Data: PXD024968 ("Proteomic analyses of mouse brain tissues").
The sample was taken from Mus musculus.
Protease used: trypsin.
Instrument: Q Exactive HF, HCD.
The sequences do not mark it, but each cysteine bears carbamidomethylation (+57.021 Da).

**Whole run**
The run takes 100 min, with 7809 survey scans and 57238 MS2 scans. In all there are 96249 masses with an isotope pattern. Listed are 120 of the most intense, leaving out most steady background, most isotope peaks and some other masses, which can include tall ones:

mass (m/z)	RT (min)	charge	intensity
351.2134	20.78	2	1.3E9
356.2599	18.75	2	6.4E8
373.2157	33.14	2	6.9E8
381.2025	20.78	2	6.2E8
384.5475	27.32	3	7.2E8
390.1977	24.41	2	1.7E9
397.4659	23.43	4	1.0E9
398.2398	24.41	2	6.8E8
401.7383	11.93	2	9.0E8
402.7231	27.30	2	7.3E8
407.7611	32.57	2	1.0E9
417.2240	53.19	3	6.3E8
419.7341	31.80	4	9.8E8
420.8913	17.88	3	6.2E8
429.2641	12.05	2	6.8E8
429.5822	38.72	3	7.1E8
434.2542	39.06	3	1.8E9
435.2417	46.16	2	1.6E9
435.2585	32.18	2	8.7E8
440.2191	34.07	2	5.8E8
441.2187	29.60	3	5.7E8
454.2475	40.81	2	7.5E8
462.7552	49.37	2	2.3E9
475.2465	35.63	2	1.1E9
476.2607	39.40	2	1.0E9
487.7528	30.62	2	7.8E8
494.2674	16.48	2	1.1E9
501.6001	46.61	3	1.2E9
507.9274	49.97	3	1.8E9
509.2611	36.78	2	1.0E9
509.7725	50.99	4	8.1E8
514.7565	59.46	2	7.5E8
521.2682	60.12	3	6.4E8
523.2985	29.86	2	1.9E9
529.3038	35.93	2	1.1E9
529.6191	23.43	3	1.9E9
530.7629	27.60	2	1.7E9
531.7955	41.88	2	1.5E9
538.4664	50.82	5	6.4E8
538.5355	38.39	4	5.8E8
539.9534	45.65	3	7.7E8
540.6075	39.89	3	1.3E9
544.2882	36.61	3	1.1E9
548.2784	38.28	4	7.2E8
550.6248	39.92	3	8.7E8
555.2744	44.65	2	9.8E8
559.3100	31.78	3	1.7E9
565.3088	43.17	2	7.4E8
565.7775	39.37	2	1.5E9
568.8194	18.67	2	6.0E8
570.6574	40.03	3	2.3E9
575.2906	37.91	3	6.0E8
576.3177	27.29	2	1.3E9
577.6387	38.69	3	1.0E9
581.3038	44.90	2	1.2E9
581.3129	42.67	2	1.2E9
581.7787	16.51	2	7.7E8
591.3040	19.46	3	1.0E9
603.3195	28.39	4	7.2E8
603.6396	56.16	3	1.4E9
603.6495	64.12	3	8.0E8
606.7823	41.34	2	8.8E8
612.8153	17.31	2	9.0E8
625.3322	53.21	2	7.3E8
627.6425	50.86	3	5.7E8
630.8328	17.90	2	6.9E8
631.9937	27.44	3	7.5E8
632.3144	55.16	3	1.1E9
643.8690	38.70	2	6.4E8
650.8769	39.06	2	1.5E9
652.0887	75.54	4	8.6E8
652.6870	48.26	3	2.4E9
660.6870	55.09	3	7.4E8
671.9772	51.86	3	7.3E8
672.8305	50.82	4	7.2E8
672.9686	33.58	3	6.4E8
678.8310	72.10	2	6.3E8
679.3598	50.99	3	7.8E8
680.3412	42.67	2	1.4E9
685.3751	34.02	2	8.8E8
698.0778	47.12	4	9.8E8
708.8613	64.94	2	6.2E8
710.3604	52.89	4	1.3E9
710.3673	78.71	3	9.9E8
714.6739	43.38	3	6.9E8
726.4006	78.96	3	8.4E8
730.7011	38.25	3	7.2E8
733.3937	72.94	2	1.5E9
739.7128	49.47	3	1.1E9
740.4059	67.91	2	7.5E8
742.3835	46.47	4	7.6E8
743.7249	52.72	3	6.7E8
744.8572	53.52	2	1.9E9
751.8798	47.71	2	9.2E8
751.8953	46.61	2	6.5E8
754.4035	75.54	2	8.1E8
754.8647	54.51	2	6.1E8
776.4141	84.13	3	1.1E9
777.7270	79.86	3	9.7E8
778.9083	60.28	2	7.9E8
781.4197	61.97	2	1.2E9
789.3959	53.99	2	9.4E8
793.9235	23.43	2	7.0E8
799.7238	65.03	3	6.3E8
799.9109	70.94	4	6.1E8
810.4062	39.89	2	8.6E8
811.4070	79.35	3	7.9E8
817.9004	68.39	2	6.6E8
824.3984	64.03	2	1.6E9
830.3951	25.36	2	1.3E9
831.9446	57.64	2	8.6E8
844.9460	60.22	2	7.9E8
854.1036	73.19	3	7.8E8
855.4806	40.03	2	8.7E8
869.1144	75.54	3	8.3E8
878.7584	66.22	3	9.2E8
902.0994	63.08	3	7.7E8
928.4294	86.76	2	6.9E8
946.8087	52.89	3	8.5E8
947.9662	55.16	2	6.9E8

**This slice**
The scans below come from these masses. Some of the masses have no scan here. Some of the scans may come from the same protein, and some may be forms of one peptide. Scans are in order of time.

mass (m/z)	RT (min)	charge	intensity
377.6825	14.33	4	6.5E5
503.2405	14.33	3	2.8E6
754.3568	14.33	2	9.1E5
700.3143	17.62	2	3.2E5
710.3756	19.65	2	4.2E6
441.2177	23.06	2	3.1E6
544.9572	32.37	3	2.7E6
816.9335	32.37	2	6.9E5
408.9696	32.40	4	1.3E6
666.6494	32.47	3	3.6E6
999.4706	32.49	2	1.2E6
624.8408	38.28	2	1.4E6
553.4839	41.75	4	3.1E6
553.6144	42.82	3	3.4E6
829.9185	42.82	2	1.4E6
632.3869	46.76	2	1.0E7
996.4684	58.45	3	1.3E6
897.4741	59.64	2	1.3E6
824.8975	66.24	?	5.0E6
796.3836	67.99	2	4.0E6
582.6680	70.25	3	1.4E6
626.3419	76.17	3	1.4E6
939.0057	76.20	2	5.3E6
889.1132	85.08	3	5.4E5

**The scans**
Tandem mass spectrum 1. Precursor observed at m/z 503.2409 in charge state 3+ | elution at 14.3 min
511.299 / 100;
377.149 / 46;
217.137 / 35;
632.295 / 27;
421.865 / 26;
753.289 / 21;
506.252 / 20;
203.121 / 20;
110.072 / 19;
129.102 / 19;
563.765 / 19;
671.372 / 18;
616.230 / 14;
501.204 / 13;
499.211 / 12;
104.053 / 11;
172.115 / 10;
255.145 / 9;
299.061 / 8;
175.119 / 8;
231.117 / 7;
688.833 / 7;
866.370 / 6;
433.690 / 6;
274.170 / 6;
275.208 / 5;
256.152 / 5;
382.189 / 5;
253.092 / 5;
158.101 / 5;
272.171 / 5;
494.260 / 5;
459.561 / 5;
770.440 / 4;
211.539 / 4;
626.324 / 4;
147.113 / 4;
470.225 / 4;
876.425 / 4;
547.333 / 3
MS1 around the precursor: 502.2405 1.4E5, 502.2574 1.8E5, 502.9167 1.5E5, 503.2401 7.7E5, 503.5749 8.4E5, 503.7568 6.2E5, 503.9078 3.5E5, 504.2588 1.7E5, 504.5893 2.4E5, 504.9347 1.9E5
First choice: MLHDNRDDPAAPR (99%)
From: PDZ and LIM domain protein 3 (Pdlim3, A0A1B0GSX6)
Assigned peaks:
511.299 / 100 <y5>;
377.149 / 46 <unassigned>;
217.137 / 35 <a2>;
632.295 / 27 <y11^2+>;
421.865 / 26 <y11^3+>;
753.289 / 21 <unassigned>;
506.252 / 20 <y9^2+>;
203.121 / 20 <unassigned>;
110.072 / 19 <imm. H>;
129.102 / 19 <unassigned>;
563.765 / 19 <y10^2+>;
671.372 / 18 <unassigned>;
616.230 / 14 <unassigned>;
501.204 / 13 <int DNRD>;
499.211 / 12 <b8^2+>;
104.053 / 11 <imm. M>;
172.115 / 10 <unassigned>;
255.145 / 9 <y2-NH3>;
299.061 / 8 <unassigned>;
175.119 / 8 <y1>;
231.117 / 7 <unassigned>;
688.833 / 7 <y12^2+>;
866.370 / 6 <unassigned>;
433.690 / 6 <unassigned>;
274.170 / 6 <unassigned>;
275.208 / 5 <unassigned>;
256.152 / 5 <y5^2+>;
382.189 / 5 <b3>;
253.092 / 5 <int HD>;
158.101 / 5 <unassigned>;
272.171 / 5 <y2>;
494.260 / 5 <unassigned>;
459.561 / 5 <y12^3+>;
770.440 / 4 <unassigned>;
211.539 / 4 <unassigned>;
626.324 / 4 <y6>;
147.113 / 4 <unassigned>;
470.225 / 4 <unassigned>;
876.425 / 4 <unassigned>;
547.333 / 3 <unassigned>

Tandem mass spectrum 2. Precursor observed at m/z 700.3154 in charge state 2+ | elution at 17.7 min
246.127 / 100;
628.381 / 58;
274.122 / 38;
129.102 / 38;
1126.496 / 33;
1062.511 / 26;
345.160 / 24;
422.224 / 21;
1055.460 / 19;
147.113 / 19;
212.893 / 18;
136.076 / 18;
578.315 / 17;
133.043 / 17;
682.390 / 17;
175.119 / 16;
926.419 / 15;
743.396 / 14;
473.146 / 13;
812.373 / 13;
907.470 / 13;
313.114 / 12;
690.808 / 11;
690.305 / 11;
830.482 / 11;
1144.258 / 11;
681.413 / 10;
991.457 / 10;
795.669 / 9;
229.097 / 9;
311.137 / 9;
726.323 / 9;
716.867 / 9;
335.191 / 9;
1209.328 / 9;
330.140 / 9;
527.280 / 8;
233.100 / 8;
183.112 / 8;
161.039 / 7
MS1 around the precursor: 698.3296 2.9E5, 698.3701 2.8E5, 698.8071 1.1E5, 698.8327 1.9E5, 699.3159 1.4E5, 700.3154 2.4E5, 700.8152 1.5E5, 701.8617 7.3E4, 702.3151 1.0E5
First choice: CLAENSM[Oxidation]GVSSTK (99%)
From: Obscurin (Obscn, A2AAJ9)
Assigned peaks:
246.127 / 100 <a2>;
628.381 / 58 <unassigned>;
274.122 / 38 <b2>;
129.102 / 38 <y1-H2O>;
1126.496 / 33 <y11>;
1062.511 / 26 <unassigned>;
345.160 / 24 <b3>;
422.224 / 21 <y4>;
1055.460 / 19 <y10>;
147.113 / 19 <y1>;
212.893 / 18 <unassigned>;
136.076 / 18 <unassigned>;
578.315 / 17 <y6>;
133.043 / 17 <a1>;
682.390 / 17 <unassigned>;
175.119 / 16 <unassigned>;
926.419 / 15 <y9>;
743.396 / 14 <unassigned>;
473.146 / 13 <unassigned>;
812.373 / 13 <y8>;
907.470 / 13 <unassigned>;
313.114 / 12 <unassigned>;
690.808 / 11 <unassigned>;
690.305 / 11 <unassigned>;
830.482 / 11 <unassigned>;
1144.258 / 11 <unassigned>;
681.413 / 10 <unassigned>;
991.457 / 10 <unassigned>;
795.669 / 9 <unassigned>;
229.097 / 9 <unassigned>;
311.137 / 9 <unassigned>;
726.323 / 9 <unassigned>;
716.867 / 9 <unassigned>;
335.191 / 9 <y3>;
1209.328 / 9 <unassigned>;
330.140 / 9 <unassigned>;
527.280 / 8 <unassigned>;
233.100 / 8 <unassigned>;
183.112 / 8 <unassigned>;
161.039 / 7 <unassigned>

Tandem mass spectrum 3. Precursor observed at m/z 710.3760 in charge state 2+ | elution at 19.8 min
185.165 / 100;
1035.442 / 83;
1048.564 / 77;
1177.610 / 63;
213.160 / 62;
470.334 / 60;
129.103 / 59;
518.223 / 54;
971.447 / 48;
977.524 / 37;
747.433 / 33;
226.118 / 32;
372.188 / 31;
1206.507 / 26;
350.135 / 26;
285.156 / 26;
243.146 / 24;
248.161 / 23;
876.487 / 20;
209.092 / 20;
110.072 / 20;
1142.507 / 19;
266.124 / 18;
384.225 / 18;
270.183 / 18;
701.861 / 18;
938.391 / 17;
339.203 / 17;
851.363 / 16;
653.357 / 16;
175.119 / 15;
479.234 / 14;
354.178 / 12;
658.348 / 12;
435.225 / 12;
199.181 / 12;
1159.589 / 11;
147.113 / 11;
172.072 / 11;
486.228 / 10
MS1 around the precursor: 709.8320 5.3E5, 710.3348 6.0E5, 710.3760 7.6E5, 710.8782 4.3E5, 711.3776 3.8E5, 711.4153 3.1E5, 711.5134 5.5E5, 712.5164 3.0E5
First choice: NKEATEGTTVTLR (99%)
From: Obscurin (Obscn, A2AAJ9)
Assigned peaks:
185.165 / 100 <unassigned>;
1035.442 / 83 <unassigned>;
1048.564 / 77 <y10>;
1177.610 / 63 <y11>;
213.160 / 62 <unassigned>;
470.334 / 60 <unassigned>;
129.103 / 59 <unassigned>;
518.223 / 54 <unassigned>;
971.447 / 48 <unassigned>;
977.524 / 37 <y9>;
747.433 / 33 <y7>;
226.118 / 32 <b2-NH3>;
372.188 / 31 <b3>;
1206.507 / 26 <unassigned>;
350.135 / 26 <unassigned>;
285.156 / 26 <unassigned>;
243.146 / 24 <b2>;
248.161 / 23 <unassigned>;
876.487 / 20 <y8>;
209.092 / 20 <unassigned>;
110.072 / 20 <unassigned>;
1142.507 / 19 <unassigned>;
266.124 / 18 <unassigned>;
384.225 / 18 <unassigned>;
270.183 / 18 <unassigned>;
701.861 / 18 <p-NH3^2+>;
938.391 / 17 <unassigned>;
339.203 / 17 <unassigned>;
851.363 / 16 <unassigned>;
653.357 / 16 <y12^2+>;
175.119 / 15 <y1>;
479.234 / 14 <unassigned>;
354.178 / 12 <b3-H2O>;
658.348 / 12 <unassigned>;
435.225 / 12 <unassigned>;
199.181 / 12 <unassigned>;
1159.589 / 11 <y11-H2O>;
147.113 / 11 <unassigned>;
172.072 / 11 <unassigned>;
486.228 / 10 <unassigned>
Probable second peptide in the scan: VLGNPSNEEM[Oxidation]NAK (2+, m/z 709.83): 147.113 is y1, 213.160 is b2, 270.183 is b3, 384.225 is b4, 851.363 is y7, 938.391 is y8, 1035.442 is y9, 1206.507 is y11

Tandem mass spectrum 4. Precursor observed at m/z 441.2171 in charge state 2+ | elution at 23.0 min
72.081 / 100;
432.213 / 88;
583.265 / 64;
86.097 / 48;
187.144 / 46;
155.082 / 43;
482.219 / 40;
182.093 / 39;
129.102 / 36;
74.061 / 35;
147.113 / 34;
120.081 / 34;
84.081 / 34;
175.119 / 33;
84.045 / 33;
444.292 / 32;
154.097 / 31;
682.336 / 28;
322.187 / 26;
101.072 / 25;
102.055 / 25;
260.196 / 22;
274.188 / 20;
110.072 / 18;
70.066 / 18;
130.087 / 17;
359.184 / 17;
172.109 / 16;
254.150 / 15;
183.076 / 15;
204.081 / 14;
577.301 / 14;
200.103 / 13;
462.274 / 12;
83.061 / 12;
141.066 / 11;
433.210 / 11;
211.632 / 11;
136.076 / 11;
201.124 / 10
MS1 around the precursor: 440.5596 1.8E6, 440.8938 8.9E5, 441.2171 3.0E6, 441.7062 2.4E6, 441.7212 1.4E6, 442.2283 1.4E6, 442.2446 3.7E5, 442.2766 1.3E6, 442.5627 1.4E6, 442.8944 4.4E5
First choice: QAVTCFR (99%)
From: Obscurin (Obscn, A2AAJ9)
Assigned peaks:
72.081 / 100 <imm. V>;
432.213 / 88 <p-H2O^2+>;
583.265 / 64 <y4>;
86.097 / 48 <unassigned>;
187.144 / 46 <unassigned>;
155.082 / 43 <unassigned>;
482.219 / 40 <y3>;
182.093 / 39 <b2-H2O>;
129.102 / 36 <unassigned>;
74.061 / 35 <imm. T>;
147.113 / 34 <unassigned>;
120.081 / 34 <imm. F>;
84.081 / 34 <unassigned>;
175.119 / 33 <y1>;
84.045 / 33 <imm. Q-NH3>;
444.292 / 32 <unassigned>;
154.097 / 31 <unassigned>;
682.336 / 28 <y5>;
322.187 / 26 <y2>;
101.072 / 25 <a1>;
102.055 / 25 <unassigned>;
260.196 / 22 <unassigned>;
274.188 / 20 <unassigned>;
110.072 / 18 <unassigned>;
70.066 / 18 <unassigned>;
130.087 / 17 <unassigned>;
359.184 / 17 <unassigned>;
172.109 / 16 <a2>;
254.150 / 15 <unassigned>;
183.076 / 15 <b2-NH3>;
204.081 / 14 <unassigned>;
577.301 / 14 <unassigned>;
200.103 / 13 <b2>;
462.274 / 12 <unassigned>;
83.061 / 12 <unassigned>;
141.066 / 11 <unassigned>;
433.210 / 11 <unassigned>;
211.632 / 11 <unassigned>;
136.076 / 11 <unassigned>;
201.124 / 10 <int VT>

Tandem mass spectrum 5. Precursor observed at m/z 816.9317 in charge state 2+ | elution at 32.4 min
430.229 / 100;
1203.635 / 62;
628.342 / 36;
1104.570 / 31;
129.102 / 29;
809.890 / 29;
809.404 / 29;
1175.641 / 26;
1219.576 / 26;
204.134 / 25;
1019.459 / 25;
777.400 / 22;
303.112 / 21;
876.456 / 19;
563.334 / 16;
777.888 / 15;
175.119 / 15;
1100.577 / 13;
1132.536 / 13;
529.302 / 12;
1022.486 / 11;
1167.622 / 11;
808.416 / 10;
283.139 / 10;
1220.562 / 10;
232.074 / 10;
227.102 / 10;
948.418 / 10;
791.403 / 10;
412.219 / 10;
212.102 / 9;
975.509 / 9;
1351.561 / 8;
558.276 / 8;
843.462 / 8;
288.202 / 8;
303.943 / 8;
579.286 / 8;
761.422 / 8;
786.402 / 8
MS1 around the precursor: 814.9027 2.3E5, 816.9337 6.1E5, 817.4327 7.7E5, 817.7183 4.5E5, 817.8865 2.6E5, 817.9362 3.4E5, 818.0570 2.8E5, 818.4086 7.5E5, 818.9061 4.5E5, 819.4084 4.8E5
First choice: FRESLKDVEVPEGK (90%)
From: Obscurin (Obscn, A2AAJ9)
Assigned peaks:
430.229 / 100 <y4>;
1203.635 / 62 <b10>;
628.342 / 36 <unassigned>;
1104.570 / 31 <b9>;
129.102 / 29 <y1-H2O>;
809.890 / 29 <unassigned>;
809.404 / 29 <unassigned>;
1175.641 / 26 <a10>;
1219.576 / 26 <unassigned>;
204.134 / 25 <y2>;
1019.459 / 25 <unassigned>;
777.400 / 22 <unassigned>;
303.112 / 21 <unassigned>;
876.456 / 19 <b7>;
563.334 / 16 <unassigned>;
777.888 / 15 <unassigned>;
175.119 / 15 <unassigned>;
1100.577 / 13 <unassigned>;
1132.536 / 13 <unassigned>;
529.302 / 12 <y5>;
1022.486 / 11 <unassigned>;
1167.622 / 11 <unassigned>;
808.416 / 10 <p-NH3^2+>;
283.139 / 10 <unassigned>;
1220.562 / 10 <unassigned>;
232.074 / 10 <unassigned>;
227.102 / 10 <unassigned>;
948.418 / 10 <unassigned>;
791.403 / 10 <unassigned>;
412.219 / 10 <y4-H2O>;
212.102 / 9 <unassigned>;
975.509 / 9 <unassigned>;
1351.561 / 8 <unassigned>;
558.276 / 8 <unassigned>;
843.462 / 8 <unassigned>;
288.202 / 8 <unassigned>;
303.943 / 8 <unassigned>;
579.286 / 8 <unassigned>;
761.422 / 8 <b6>;
786.402 / 8 <unassigned>

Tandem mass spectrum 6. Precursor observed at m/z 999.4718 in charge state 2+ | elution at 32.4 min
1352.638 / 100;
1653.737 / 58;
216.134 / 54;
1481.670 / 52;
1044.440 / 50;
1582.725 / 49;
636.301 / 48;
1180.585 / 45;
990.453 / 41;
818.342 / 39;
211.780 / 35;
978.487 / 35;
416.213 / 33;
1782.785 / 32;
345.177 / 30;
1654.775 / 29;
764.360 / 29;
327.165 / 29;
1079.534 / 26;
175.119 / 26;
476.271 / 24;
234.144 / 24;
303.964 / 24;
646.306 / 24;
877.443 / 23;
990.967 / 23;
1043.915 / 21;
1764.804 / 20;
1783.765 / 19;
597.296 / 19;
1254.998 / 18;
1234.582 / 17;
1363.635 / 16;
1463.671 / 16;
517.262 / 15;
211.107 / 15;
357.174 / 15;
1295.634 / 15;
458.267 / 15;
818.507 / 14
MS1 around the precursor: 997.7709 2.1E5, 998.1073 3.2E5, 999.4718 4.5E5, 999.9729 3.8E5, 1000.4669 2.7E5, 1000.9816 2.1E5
First choice: SKEATEGDTTTLQCELSK (99%)
From: Obscurin (Obscn, A2AAJ9)
Assigned peaks:
1352.638 / 100 <y12>;
1653.737 / 58 <y15>;
216.134 / 54 <b2>;
1481.670 / 52 <y13>;
1044.440 / 50 <unassigned>;
1582.725 / 49 <y14>;
636.301 / 48 <y5>;
1180.585 / 45 <y10>;
990.453 / 41 <p-H2O^2+>;
818.342 / 39 <b8>;
211.780 / 35 <unassigned>;
978.487 / 35 <y8>;
416.213 / 33 <b4>;
1782.785 / 32 <y16>;
345.177 / 30 <b3>;
1654.775 / 29 <unassigned>;
764.360 / 29 <y6>;
327.165 / 29 <b3-H2O>;
1079.534 / 26 <y9>;
175.119 / 26 <unassigned>;
476.271 / 24 <y4>;
234.144 / 24 <y2>;
303.964 / 24 <unassigned>;
646.306 / 24 <b6>;
877.443 / 23 <y7>;
990.967 / 23 <p-NH3^2+>;
1043.915 / 21 <unassigned>;
1764.804 / 20 <b16>;
1783.765 / 19 <unassigned>;
597.296 / 19 <unassigned>;
1254.998 / 18 <unassigned>;
1234.582 / 17 <b12>;
1363.635 / 16 <unassigned>;
1463.671 / 16 <y13-H2O>;
517.262 / 15 <b5>;
211.107 / 15 <unassigned>;
357.174 / 15 <unassigned>;
1295.634 / 15 <y11>;
458.267 / 15 <y4-H2O>;
818.507 / 14 <unassigned>

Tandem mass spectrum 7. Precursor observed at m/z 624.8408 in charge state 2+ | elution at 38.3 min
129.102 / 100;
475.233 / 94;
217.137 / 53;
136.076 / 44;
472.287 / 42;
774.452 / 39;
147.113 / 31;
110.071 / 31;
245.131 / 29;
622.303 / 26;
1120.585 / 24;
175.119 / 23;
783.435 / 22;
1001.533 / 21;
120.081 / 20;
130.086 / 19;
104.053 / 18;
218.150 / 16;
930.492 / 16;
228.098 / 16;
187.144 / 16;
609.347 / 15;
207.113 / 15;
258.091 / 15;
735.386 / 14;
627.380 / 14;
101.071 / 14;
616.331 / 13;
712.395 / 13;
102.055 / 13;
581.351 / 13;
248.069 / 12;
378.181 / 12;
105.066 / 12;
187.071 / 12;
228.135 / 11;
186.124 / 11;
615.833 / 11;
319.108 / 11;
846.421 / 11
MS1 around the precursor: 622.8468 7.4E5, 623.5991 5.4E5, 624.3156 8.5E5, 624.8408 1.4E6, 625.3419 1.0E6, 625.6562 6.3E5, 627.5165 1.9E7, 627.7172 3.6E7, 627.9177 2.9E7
First choice: KGSLQLFPCAK (99%)
From: Obscurin (Obscn, A2AAJ9)
Assigned peaks:
129.102 / 100 <y1-H2O>;
475.233 / 94 <y4>;
217.137 / 53 <unassigned>;
136.076 / 44 <unassigned>;
472.287 / 42 <unassigned>;
774.452 / 39 <b7>;
147.113 / 31 <y1>;
110.071 / 31 <unassigned>;
245.131 / 29 <unassigned>;
622.303 / 26 <y5>;
1120.585 / 24 <y10>;
175.119 / 23 <unassigned>;
783.435 / 22 <unassigned>;
1001.533 / 21 <unassigned>;
120.081 / 20 <imm. F>;
130.086 / 19 <y1-NH3>;
104.053 / 18 <unassigned>;
218.150 / 16 <y2>;
930.492 / 16 <unassigned>;
228.098 / 16 <unassigned>;
187.144 / 16 <unassigned>;
609.347 / 15 <unassigned>;
207.113 / 15 <unassigned>;
258.091 / 15 <unassigned>;
735.386 / 14 <y6>;
627.380 / 14 <b6>;
101.071 / 14 <imm. Q>;
616.331 / 13 <p-NH3^2+>;
712.395 / 13 <unassigned>;
102.055 / 13 <unassigned>;
581.351 / 13 <unassigned>;
248.069 / 12 <unassigned>;
378.181 / 12 <y3>;
105.066 / 12 <unassigned>;
187.071 / 12 <unassigned>;
228.135 / 11 <unassigned>;
186.124 / 11 <b2>;
615.833 / 11 <p-H2O^2+>;
319.108 / 11 <unassigned>;
846.421 / 11 <y7-NH3>

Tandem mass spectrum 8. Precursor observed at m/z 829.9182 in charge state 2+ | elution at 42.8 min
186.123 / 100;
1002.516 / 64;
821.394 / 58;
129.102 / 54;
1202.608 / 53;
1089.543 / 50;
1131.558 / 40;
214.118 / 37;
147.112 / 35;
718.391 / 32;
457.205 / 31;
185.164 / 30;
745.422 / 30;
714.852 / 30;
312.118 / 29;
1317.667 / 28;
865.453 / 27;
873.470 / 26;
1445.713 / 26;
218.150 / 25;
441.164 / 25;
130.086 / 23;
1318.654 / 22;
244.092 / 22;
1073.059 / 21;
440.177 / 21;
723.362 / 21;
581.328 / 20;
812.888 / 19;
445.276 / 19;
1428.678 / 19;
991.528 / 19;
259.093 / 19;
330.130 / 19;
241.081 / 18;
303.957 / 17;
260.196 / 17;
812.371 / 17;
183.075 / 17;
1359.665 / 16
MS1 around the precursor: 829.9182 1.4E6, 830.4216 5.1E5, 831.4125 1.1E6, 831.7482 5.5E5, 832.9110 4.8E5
First choice: NVQDISHFHSSFLK (99%)
From: Obscurin (Obscn, A2AAJ9)
Assigned peaks:
186.123 / 100 <a2>;
1002.516 / 64 <y8>;
821.394 / 58 <p-NH3^2+>;
129.102 / 54 <y1-H2O>;
1202.608 / 53 <unassigned>;
1089.543 / 50 <y9>;
1131.558 / 40 <unassigned>;
214.118 / 37 <b2>;
147.112 / 35 <y1>;
718.391 / 32 <y6>;
457.205 / 31 <b4>;
185.164 / 30 <unassigned>;
745.422 / 30 <unassigned>;
714.852 / 30 <y12-NH3^2+>;
312.118 / 29 <unassigned>;
1317.667 / 28 <y11>;
865.453 / 27 <y7>;
873.470 / 26 <unassigned>;
1445.713 / 26 <y12>;
218.150 / 25 <unassigned>;
441.164 / 25 <unassigned>;
130.086 / 23 <y1-NH3>;
1318.654 / 22 <unassigned>;
244.092 / 22 <int QD>;
1073.059 / 21 <unassigned>;
440.177 / 21 <b4-NH3>;
723.362 / 21 <y12^2+>;
581.328 / 20 <y5>;
812.888 / 19 <unassigned>;
445.276 / 19 <unassigned>;
1428.678 / 19 <y12-NH3>;
991.528 / 19 <unassigned>;
259.093 / 19 <unassigned>;
330.130 / 19 <unassigned>;
241.081 / 18 <unassigned>;
303.957 / 17 <unassigned>;
260.196 / 17 <y2>;
812.371 / 17 <unassigned>;
183.075 / 17 <unassigned>;
1359.665 / 16 <unassigned>

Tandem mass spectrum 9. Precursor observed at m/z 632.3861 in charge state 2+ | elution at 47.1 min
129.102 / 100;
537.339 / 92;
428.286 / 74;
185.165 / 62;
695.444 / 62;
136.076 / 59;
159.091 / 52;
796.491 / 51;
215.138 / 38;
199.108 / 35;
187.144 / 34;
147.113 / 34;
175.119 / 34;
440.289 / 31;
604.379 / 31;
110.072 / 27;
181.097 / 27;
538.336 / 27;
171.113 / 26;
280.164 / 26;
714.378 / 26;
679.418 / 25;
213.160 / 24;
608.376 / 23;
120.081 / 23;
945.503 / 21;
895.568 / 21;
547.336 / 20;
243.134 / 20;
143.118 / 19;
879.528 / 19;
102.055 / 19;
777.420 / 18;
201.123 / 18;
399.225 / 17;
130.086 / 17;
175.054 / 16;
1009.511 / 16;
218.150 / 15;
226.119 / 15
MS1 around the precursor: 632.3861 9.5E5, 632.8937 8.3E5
First choice: VAPTVTPAVPLAK (99%)
From: Obscurin (Obscn, A2AAJ9)
Assigned peaks:
129.102 / 100 <y1-H2O>;
537.339 / 92 <unassigned>;
428.286 / 74 <y4>;
185.165 / 62 <unassigned>;
695.444 / 62 <y7>;
136.076 / 59 <unassigned>;
159.091 / 52 <unassigned>;
796.491 / 51 <y8>;
215.138 / 38 <unassigned>;
199.108 / 35 <unassigned>;
187.144 / 34 <unassigned>;
147.113 / 34 <y1>;
175.119 / 34 <unassigned>;
440.289 / 31 <unassigned>;
604.379 / 31 <unassigned>;
110.072 / 27 <unassigned>;
181.097 / 27 <unassigned>;
538.336 / 27 <unassigned>;
171.113 / 26 <b2>;
280.164 / 26 <unassigned>;
714.378 / 26 <unassigned>;
679.418 / 25 <unassigned>;
213.160 / 24 <unassigned>;
608.376 / 23 <unassigned>;
120.081 / 23 <unassigned>;
945.503 / 21 <unassigned>;
895.568 / 21 <y9>;
547.336 / 20 <y11^2+>;
243.134 / 20 <unassigned>;
143.118 / 19 <a2>;
879.528 / 19 <unassigned>;
102.055 / 19 <unassigned>;
777.420 / 18 <unassigned>;
201.123 / 18 <y2-NH3>;
399.225 / 17 <int PTVT>;
130.086 / 17 <y1-NH3>;
175.054 / 16 <unassigned>;
1009.511 / 16 <unassigned>;
218.150 / 15 <y2>;
226.119 / 15 <unassigned>

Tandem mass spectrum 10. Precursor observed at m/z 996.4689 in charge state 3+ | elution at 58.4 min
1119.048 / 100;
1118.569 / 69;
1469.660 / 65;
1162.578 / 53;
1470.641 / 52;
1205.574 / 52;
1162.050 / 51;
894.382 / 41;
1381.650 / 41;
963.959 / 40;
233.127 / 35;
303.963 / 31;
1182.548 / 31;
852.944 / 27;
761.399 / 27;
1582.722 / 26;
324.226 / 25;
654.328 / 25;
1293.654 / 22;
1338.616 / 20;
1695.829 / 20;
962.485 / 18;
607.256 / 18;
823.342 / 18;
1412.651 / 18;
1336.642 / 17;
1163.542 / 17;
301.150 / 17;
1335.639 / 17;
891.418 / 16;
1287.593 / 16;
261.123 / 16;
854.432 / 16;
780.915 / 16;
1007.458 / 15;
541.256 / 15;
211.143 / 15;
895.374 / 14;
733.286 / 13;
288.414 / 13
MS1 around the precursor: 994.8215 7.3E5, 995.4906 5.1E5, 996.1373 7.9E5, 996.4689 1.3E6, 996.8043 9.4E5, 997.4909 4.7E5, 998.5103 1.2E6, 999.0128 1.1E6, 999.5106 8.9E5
First choice: AGMGPYSSPSEQVLLGGPNHLASEEESSR picked at isotope +1 (90%)
From: Obscurin (Obscn, A2AAJ9)
Assigned peaks:
1119.048 / 100 <unassigned>;
1118.569 / 69 <unassigned>;
1469.660 / 65 <y14>;
1162.578 / 53 <unassigned>;
1470.641 / 52 <unassigned>;
1205.574 / 52 <y23^2+>;
1162.050 / 51 <y22^2+>;
894.382 / 41 <y8>;
1381.650 / 41 <unassigned>;
963.959 / 40 <unassigned>;
233.127 / 35 <unassigned>;
303.963 / 31 <unassigned>;
1182.548 / 31 <unassigned>;
852.944 / 27 <unassigned>;
761.399 / 27 <unassigned>;
1582.722 / 26 <y15>;
324.226 / 25 <unassigned>;
654.328 / 25 <unassigned>;
1293.654 / 22 <unassigned>;
1338.616 / 20 <y12-NH3>;
1695.829 / 20 <y16>;
962.485 / 18 <unassigned>;
607.256 / 18 <y5>;
823.342 / 18 <y7>;
1412.651 / 18 <y13>;
1336.642 / 17 <unassigned>;
1163.542 / 17 <unassigned>;
301.150 / 17 <unassigned>;
1335.639 / 17 <y25^2+>;
891.418 / 16 <unassigned>;
1287.593 / 16 <unassigned>;
261.123 / 16 <unassigned>;
854.432 / 16 <unassigned>;
780.915 / 16 <unassigned>;
1007.458 / 15 <y9>;
541.256 / 15 <unassigned>;
211.143 / 15 <unassigned>;
895.374 / 14 <unassigned>;
733.286 / 13 <b8-H2O>;
288.414 / 13 <unassigned>

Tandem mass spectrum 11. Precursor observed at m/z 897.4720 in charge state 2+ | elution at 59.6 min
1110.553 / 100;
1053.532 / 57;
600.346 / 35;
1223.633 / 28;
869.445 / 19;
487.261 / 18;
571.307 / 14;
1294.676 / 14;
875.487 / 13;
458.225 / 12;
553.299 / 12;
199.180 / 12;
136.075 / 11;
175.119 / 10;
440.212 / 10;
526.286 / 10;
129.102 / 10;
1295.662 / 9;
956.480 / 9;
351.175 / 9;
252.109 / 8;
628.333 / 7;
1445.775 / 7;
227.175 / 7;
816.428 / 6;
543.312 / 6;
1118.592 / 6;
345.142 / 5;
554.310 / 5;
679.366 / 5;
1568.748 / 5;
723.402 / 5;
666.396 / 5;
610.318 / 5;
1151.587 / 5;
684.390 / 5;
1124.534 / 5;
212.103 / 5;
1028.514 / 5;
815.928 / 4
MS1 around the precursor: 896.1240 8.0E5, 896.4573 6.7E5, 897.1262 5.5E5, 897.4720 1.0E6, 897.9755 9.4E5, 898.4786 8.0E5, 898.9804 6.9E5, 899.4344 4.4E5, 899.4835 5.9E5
First choice: LLGSEALGPSPGDLPNTR (99%)
From: Obscurin (Obscn, A2AAJ9)
Assigned peaks:
1110.553 / 100 <y11>;
1053.532 / 57 <y10>;
600.346 / 35 <y5>;
1223.633 / 28 <y12>;
869.445 / 19 <y8>;
487.261 / 18 <y4>;
571.307 / 14 <b6>;
1294.676 / 14 <y13>;
875.487 / 13 <unassigned>;
458.225 / 12 <unassigned>;
553.299 / 12 <b6-H2O>;
199.180 / 12 <a2>;
136.075 / 11 <unassigned>;
175.119 / 10 <y1>;
440.212 / 10 <int DLPN>;
526.286 / 10 <unassigned>;
129.102 / 10 <unassigned>;
1295.662 / 9 <unassigned>;
956.480 / 9 <y9>;
351.175 / 9 <unassigned>;
252.109 / 8 <unassigned>;
628.333 / 7 <unassigned>;
1445.775 / 7 <unassigned>;
227.175 / 7 <b2>;
816.428 / 6 <unassigned>;
543.312 / 6 <a6>;
1118.592 / 6 <unassigned>;
345.142 / 5 <int GSEA>;
554.310 / 5 <unassigned>;
679.366 / 5 <unassigned>;
1568.748 / 5 <unassigned>;
723.402 / 5 <b8-H2O>;
666.396 / 5 <unassigned>;
610.318 / 5 <unassigned>;
1151.587 / 5 <unassigned>;
684.390 / 5 <b7>;
1124.534 / 5 <unassigned>;
212.103 / 5 <int PN>;
1028.514 / 5 <unassigned>;
815.928 / 4 <unassigned>

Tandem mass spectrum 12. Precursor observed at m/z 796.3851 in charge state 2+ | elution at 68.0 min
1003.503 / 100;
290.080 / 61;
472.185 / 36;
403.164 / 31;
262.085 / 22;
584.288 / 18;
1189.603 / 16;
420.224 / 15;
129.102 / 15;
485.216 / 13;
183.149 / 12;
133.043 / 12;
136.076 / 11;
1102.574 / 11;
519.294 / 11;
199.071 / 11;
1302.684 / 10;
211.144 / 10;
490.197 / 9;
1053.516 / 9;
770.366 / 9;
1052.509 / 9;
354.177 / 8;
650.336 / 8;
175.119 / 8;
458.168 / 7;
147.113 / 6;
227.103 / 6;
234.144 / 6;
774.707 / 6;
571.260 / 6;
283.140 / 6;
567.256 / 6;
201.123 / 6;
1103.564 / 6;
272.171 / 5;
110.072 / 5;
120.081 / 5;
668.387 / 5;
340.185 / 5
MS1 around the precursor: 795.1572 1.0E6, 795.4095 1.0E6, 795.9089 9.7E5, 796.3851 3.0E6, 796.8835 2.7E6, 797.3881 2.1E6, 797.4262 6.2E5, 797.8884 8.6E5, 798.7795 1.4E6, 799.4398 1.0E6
First choice: CELSVPNAAMVWSK (99%)
From: Obscurin (Obscn, A2AAJ9)
Assigned peaks:
1003.503 / 100 <y9>;
290.080 / 61 <b2>;
472.185 / 36 <b4-H2O>;
403.164 / 31 <b3>;
262.085 / 22 <a2>;
584.288 / 18 <int PNAAMV>;
1189.603 / 16 <y11>;
420.224 / 15 <y3>;
129.102 / 15 <y1-H2O>;
485.216 / 13 <int PNAAM>;
183.149 / 12 <unassigned>;
133.043 / 12 <a1>;
136.076 / 11 <unassigned>;
1102.574 / 11 <y10>;
519.294 / 11 <y4>;
199.071 / 11 <unassigned>;
1302.684 / 10 <y12>;
211.144 / 10 <unassigned>;
490.197 / 9 <b4>;
1053.516 / 9 <unassigned>;
770.366 / 9 <unassigned>;
1052.509 / 9 <unassigned>;
354.177 / 8 <int PNAA>;
650.336 / 8 <y5>;
175.119 / 8 <unassigned>;
458.168 / 7 <unassigned>;
147.113 / 6 <y1>;
227.103 / 6 <unassigned>;
234.144 / 6 <y2>;
774.707 / 6 <unassigned>;
571.260 / 6 <b5-H2O>;
283.140 / 6 <int PNA>;
567.256 / 6 <unassigned>;
201.123 / 6 <int LS>;
1103.564 / 6 <unassigned>;
272.171 / 5 <unassigned>;
110.072 / 5 <unassigned>;
120.081 / 5 <unassigned>;
668.387 / 5 <unassigned>;
340.185 / 5 <unassigned>

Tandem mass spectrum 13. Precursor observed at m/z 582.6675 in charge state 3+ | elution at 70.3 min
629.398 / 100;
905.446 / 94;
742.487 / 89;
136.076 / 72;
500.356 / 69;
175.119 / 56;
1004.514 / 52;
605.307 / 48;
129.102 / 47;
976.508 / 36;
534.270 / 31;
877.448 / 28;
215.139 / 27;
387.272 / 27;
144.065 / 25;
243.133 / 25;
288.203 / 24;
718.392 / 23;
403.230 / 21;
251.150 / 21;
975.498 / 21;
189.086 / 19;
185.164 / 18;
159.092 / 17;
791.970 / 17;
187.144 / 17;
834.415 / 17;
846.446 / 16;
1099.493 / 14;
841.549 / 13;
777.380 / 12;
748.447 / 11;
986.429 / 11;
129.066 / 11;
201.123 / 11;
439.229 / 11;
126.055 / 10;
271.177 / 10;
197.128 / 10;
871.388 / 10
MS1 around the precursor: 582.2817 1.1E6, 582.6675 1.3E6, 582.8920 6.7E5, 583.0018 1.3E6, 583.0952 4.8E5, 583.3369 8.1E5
First choice: YSLRQEGAVLELVIR (99%)
From: Obscurin (Obscn, A2AAJ9)
Assigned peaks:
629.398 / 100 <y5>;
905.446 / 94 <b8>;
742.487 / 89 <y6>;
136.076 / 72 <imm. Y>;
500.356 / 69 <y4>;
175.119 / 56 <y1>;
1004.514 / 52 <b9>;
605.307 / 48 <unassigned>;
129.102 / 47 <unassigned>;
976.508 / 36 <unassigned>;
534.270 / 31 <unassigned>;
877.448 / 28 <a8>;
215.139 / 27 <int LE-CO>;
387.272 / 27 <y3>;
144.065 / 25 <unassigned>;
243.133 / 25 <int LE>;
288.203 / 24 <y2>;
718.392 / 23 <unassigned>;
403.230 / 21 <unassigned>;
251.150 / 21 <unassigned>;
975.498 / 21 <unassigned>;
189.086 / 19 <unassigned>;
185.164 / 18 <unassigned>;
159.092 / 17 <unassigned>;
791.970 / 17 <y14^2+>;
187.144 / 17 <unassigned>;
834.415 / 17 <b7>;
846.446 / 16 <unassigned>;
1099.493 / 14 <unassigned>;
841.549 / 13 <y7>;
777.380 / 12 <unassigned>;
748.447 / 11 <y13^2+>;
986.429 / 11 <unassigned>;
129.066 / 11 <int GA>;
201.123 / 11 <int SL>;
439.229 / 11 <unassigned>;
126.055 / 10 <unassigned>;
271.177 / 10 <y2-NH3>;
197.128 / 10 <unassigned>;
871.388 / 10 <unassigned>

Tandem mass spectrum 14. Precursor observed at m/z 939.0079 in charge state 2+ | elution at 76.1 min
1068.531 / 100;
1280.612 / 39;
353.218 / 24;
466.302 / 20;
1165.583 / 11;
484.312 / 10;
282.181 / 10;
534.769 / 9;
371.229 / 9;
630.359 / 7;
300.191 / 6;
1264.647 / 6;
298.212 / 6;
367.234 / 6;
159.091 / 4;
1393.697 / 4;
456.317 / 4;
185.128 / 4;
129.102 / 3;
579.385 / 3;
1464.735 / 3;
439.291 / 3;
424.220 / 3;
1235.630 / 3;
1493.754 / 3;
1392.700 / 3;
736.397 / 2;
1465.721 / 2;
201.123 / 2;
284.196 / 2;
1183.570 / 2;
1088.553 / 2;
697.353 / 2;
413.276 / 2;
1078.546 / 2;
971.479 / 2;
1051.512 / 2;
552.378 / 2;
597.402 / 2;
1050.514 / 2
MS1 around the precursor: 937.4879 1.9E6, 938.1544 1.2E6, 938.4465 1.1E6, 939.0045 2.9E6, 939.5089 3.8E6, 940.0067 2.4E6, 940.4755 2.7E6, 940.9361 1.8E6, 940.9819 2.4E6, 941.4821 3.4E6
First choice: LSVLALPDPPEDAEVVGR (99%)
From: Obscurin (Obscn, A2AAJ9)
Assigned peaks:
1068.531 / 100 <y10>;
1280.612 / 39 <y12>;
353.218 / 24 <unassigned>;
466.302 / 20 <b5-H2O>;
1165.583 / 11 <unassigned>;
484.312 / 10 <b5>;
282.181 / 10 <b3-H2O>;
534.769 / 9 <y10^2+>;
371.229 / 9 <int SVLA>;
630.359 / 7 <y6>;
300.191 / 6 <b3>;
1264.647 / 6 <unassigned>;
298.212 / 6 <int LAL>;
367.234 / 6 <unassigned>;
159.091 / 4 <unassigned>;
1393.697 / 4 <y13>;
456.317 / 4 <a5>;
185.128 / 4 <int LA>;
129.102 / 3 <unassigned>;
579.385 / 3 <b6-H2O>;
1464.735 / 3 <y14>;
439.291 / 3 <unassigned>;
424.220 / 3 <unassigned>;
1235.630 / 3 <unassigned>;
1493.754 / 3 <unassigned>;
1392.700 / 3 <unassigned>;
736.397 / 2 <unassigned>;
1465.721 / 2 <unassigned>;
201.123 / 2 <b2>;
284.196 / 2 <int VLA>;
1183.570 / 2 <y11>;
1088.553 / 2 <unassigned>;
697.353 / 2 <y13^2+>;
413.276 / 2 <b4>;
1078.546 / 2 <unassigned>;
971.479 / 2 <y9>;
1051.512 / 2 <y10-NH3>;
552.378 / 2 <unassigned>;
597.402 / 2 <b6>;
1050.514 / 2 <y10-H2O>

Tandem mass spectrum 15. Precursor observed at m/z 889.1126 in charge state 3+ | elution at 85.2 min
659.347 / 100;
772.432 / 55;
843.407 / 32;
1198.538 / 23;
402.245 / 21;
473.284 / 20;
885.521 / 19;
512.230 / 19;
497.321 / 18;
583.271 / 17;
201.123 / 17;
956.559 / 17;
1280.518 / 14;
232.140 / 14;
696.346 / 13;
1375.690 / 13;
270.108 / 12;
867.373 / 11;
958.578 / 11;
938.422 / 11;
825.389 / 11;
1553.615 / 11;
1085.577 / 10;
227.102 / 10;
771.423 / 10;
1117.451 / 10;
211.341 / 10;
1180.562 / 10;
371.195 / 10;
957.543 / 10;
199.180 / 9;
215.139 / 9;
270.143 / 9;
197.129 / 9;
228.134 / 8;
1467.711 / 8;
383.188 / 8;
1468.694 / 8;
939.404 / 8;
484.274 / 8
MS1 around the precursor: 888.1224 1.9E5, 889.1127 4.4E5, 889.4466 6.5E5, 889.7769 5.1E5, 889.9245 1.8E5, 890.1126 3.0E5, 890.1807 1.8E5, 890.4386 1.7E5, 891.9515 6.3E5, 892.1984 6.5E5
First choice: AGLEITEEPEEPGDLEALLGEAAVGR (90%)
From: Obscurin (Obscn, A2AAJ9)
Assigned peaks:
659.347 / 100 <y7>;
772.432 / 55 <y8>;
843.407 / 32 <b8>;
1198.538 / 23 <b11>;
402.245 / 21 <y4>;
473.284 / 20 <y5>;
885.521 / 19 <y9>;
512.230 / 19 <unassigned>;
497.321 / 18 <unassigned>;
583.271 / 17 <int PGDLEA>;
201.123 / 17 <unassigned>;
956.559 / 17 <y10>;
1280.518 / 14 <unassigned>;
232.140 / 14 <y2>;
696.346 / 13 <b7-H2O>;
1375.690 / 13 <unassigned>;
270.108 / 12 <int PGD>;
867.373 / 11 <unassigned>;
958.578 / 11 <unassigned>;
938.422 / 11 <unassigned>;
825.389 / 11 <b8-H2O>;
1553.615 / 11 <unassigned>;
1085.577 / 10 <y11>;
227.102 / 10 <int EP>;
771.423 / 10 <unassigned>;
1117.451 / 10 <unassigned>;
211.341 / 10 <unassigned>;
1180.562 / 10 <unassigned>;
371.195 / 10 <b4>;
957.543 / 10 <unassigned>;
199.180 / 9 <unassigned>;
215.139 / 9 <int IT>;
270.143 / 9 <unassigned>;
197.129 / 9 <int IT-H2O>;
228.134 / 8 <int AVG>;
1467.711 / 8 <unassigned>;
383.188 / 8 <unassigned>;
1468.694 / 8 <unassigned>;
939.404 / 8 <unassigned>;
484.274 / 8 <b5>

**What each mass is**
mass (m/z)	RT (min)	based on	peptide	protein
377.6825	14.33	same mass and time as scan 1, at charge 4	MLHDNRDDPAAPR	Pdlim3
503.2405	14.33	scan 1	MLHDNRDDPAAPR	Pdlim3
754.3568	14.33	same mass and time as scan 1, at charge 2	MLHDNRDDPAAPR	Pdlim3
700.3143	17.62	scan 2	CLAENSM[Oxidation]GVSSTK	Obscn
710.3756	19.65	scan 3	NKEATEGTTVTLR	Obscn
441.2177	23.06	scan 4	QAVTCFR	Obscn
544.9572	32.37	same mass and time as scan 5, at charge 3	FRESLKDVEVPEGK	Obscn
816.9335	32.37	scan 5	FRESLKDVEVPEGK	Obscn
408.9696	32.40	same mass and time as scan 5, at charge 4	FRESLKDVEVPEGK	Obscn
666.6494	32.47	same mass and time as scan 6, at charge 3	SKEATEGDTTTLQCELSK	Obscn
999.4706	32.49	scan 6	SKEATEGDTTTLQCELSK	Obscn
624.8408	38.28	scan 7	KGSLQLFPCAK	Obscn
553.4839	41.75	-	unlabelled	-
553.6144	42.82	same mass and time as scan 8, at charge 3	NVQDISHFHSSFLK	Obscn
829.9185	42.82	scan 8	NVQDISHFHSSFLK	Obscn
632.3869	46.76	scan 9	VAPTVTPAVPLAK	Obscn
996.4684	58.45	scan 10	AGMGPYSSPSEQVLLGGPNHLASEEESSR picked at isotope +1	Obscn
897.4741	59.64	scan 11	LLGSEALGPSPGDLPNTR	Obscn
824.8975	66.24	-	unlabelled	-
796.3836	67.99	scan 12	CELSVPNAAMVWSK	Obscn
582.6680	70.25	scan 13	YSLRQEGAVLELVIR	Obscn
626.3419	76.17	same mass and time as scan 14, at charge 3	LSVLALPDPPEDAEVVGR	Obscn
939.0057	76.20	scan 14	LSVLALPDPPEDAEVVGR	Obscn
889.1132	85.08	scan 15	AGLEITEEPEEPGDLEALLGEAAVGR	Obscn

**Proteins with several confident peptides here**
- Scans 2, 3, 4, 5, 6, 7, 8, 9, 10, 11, 12, 13, 14 and 15: 14 peptides of Obscurin (Obscn, A2AAJ9). These scans cover residues 3619-3632, 3662-3676, 3714-3726, 3802-3819, 4856-4869, 4958-4968, 5463-5480, 6019-6025, 6054-6066, 6150-6162, 6692-6705, 7195-7212, 8284-8309 and 8549-8577 of its 8886 residues.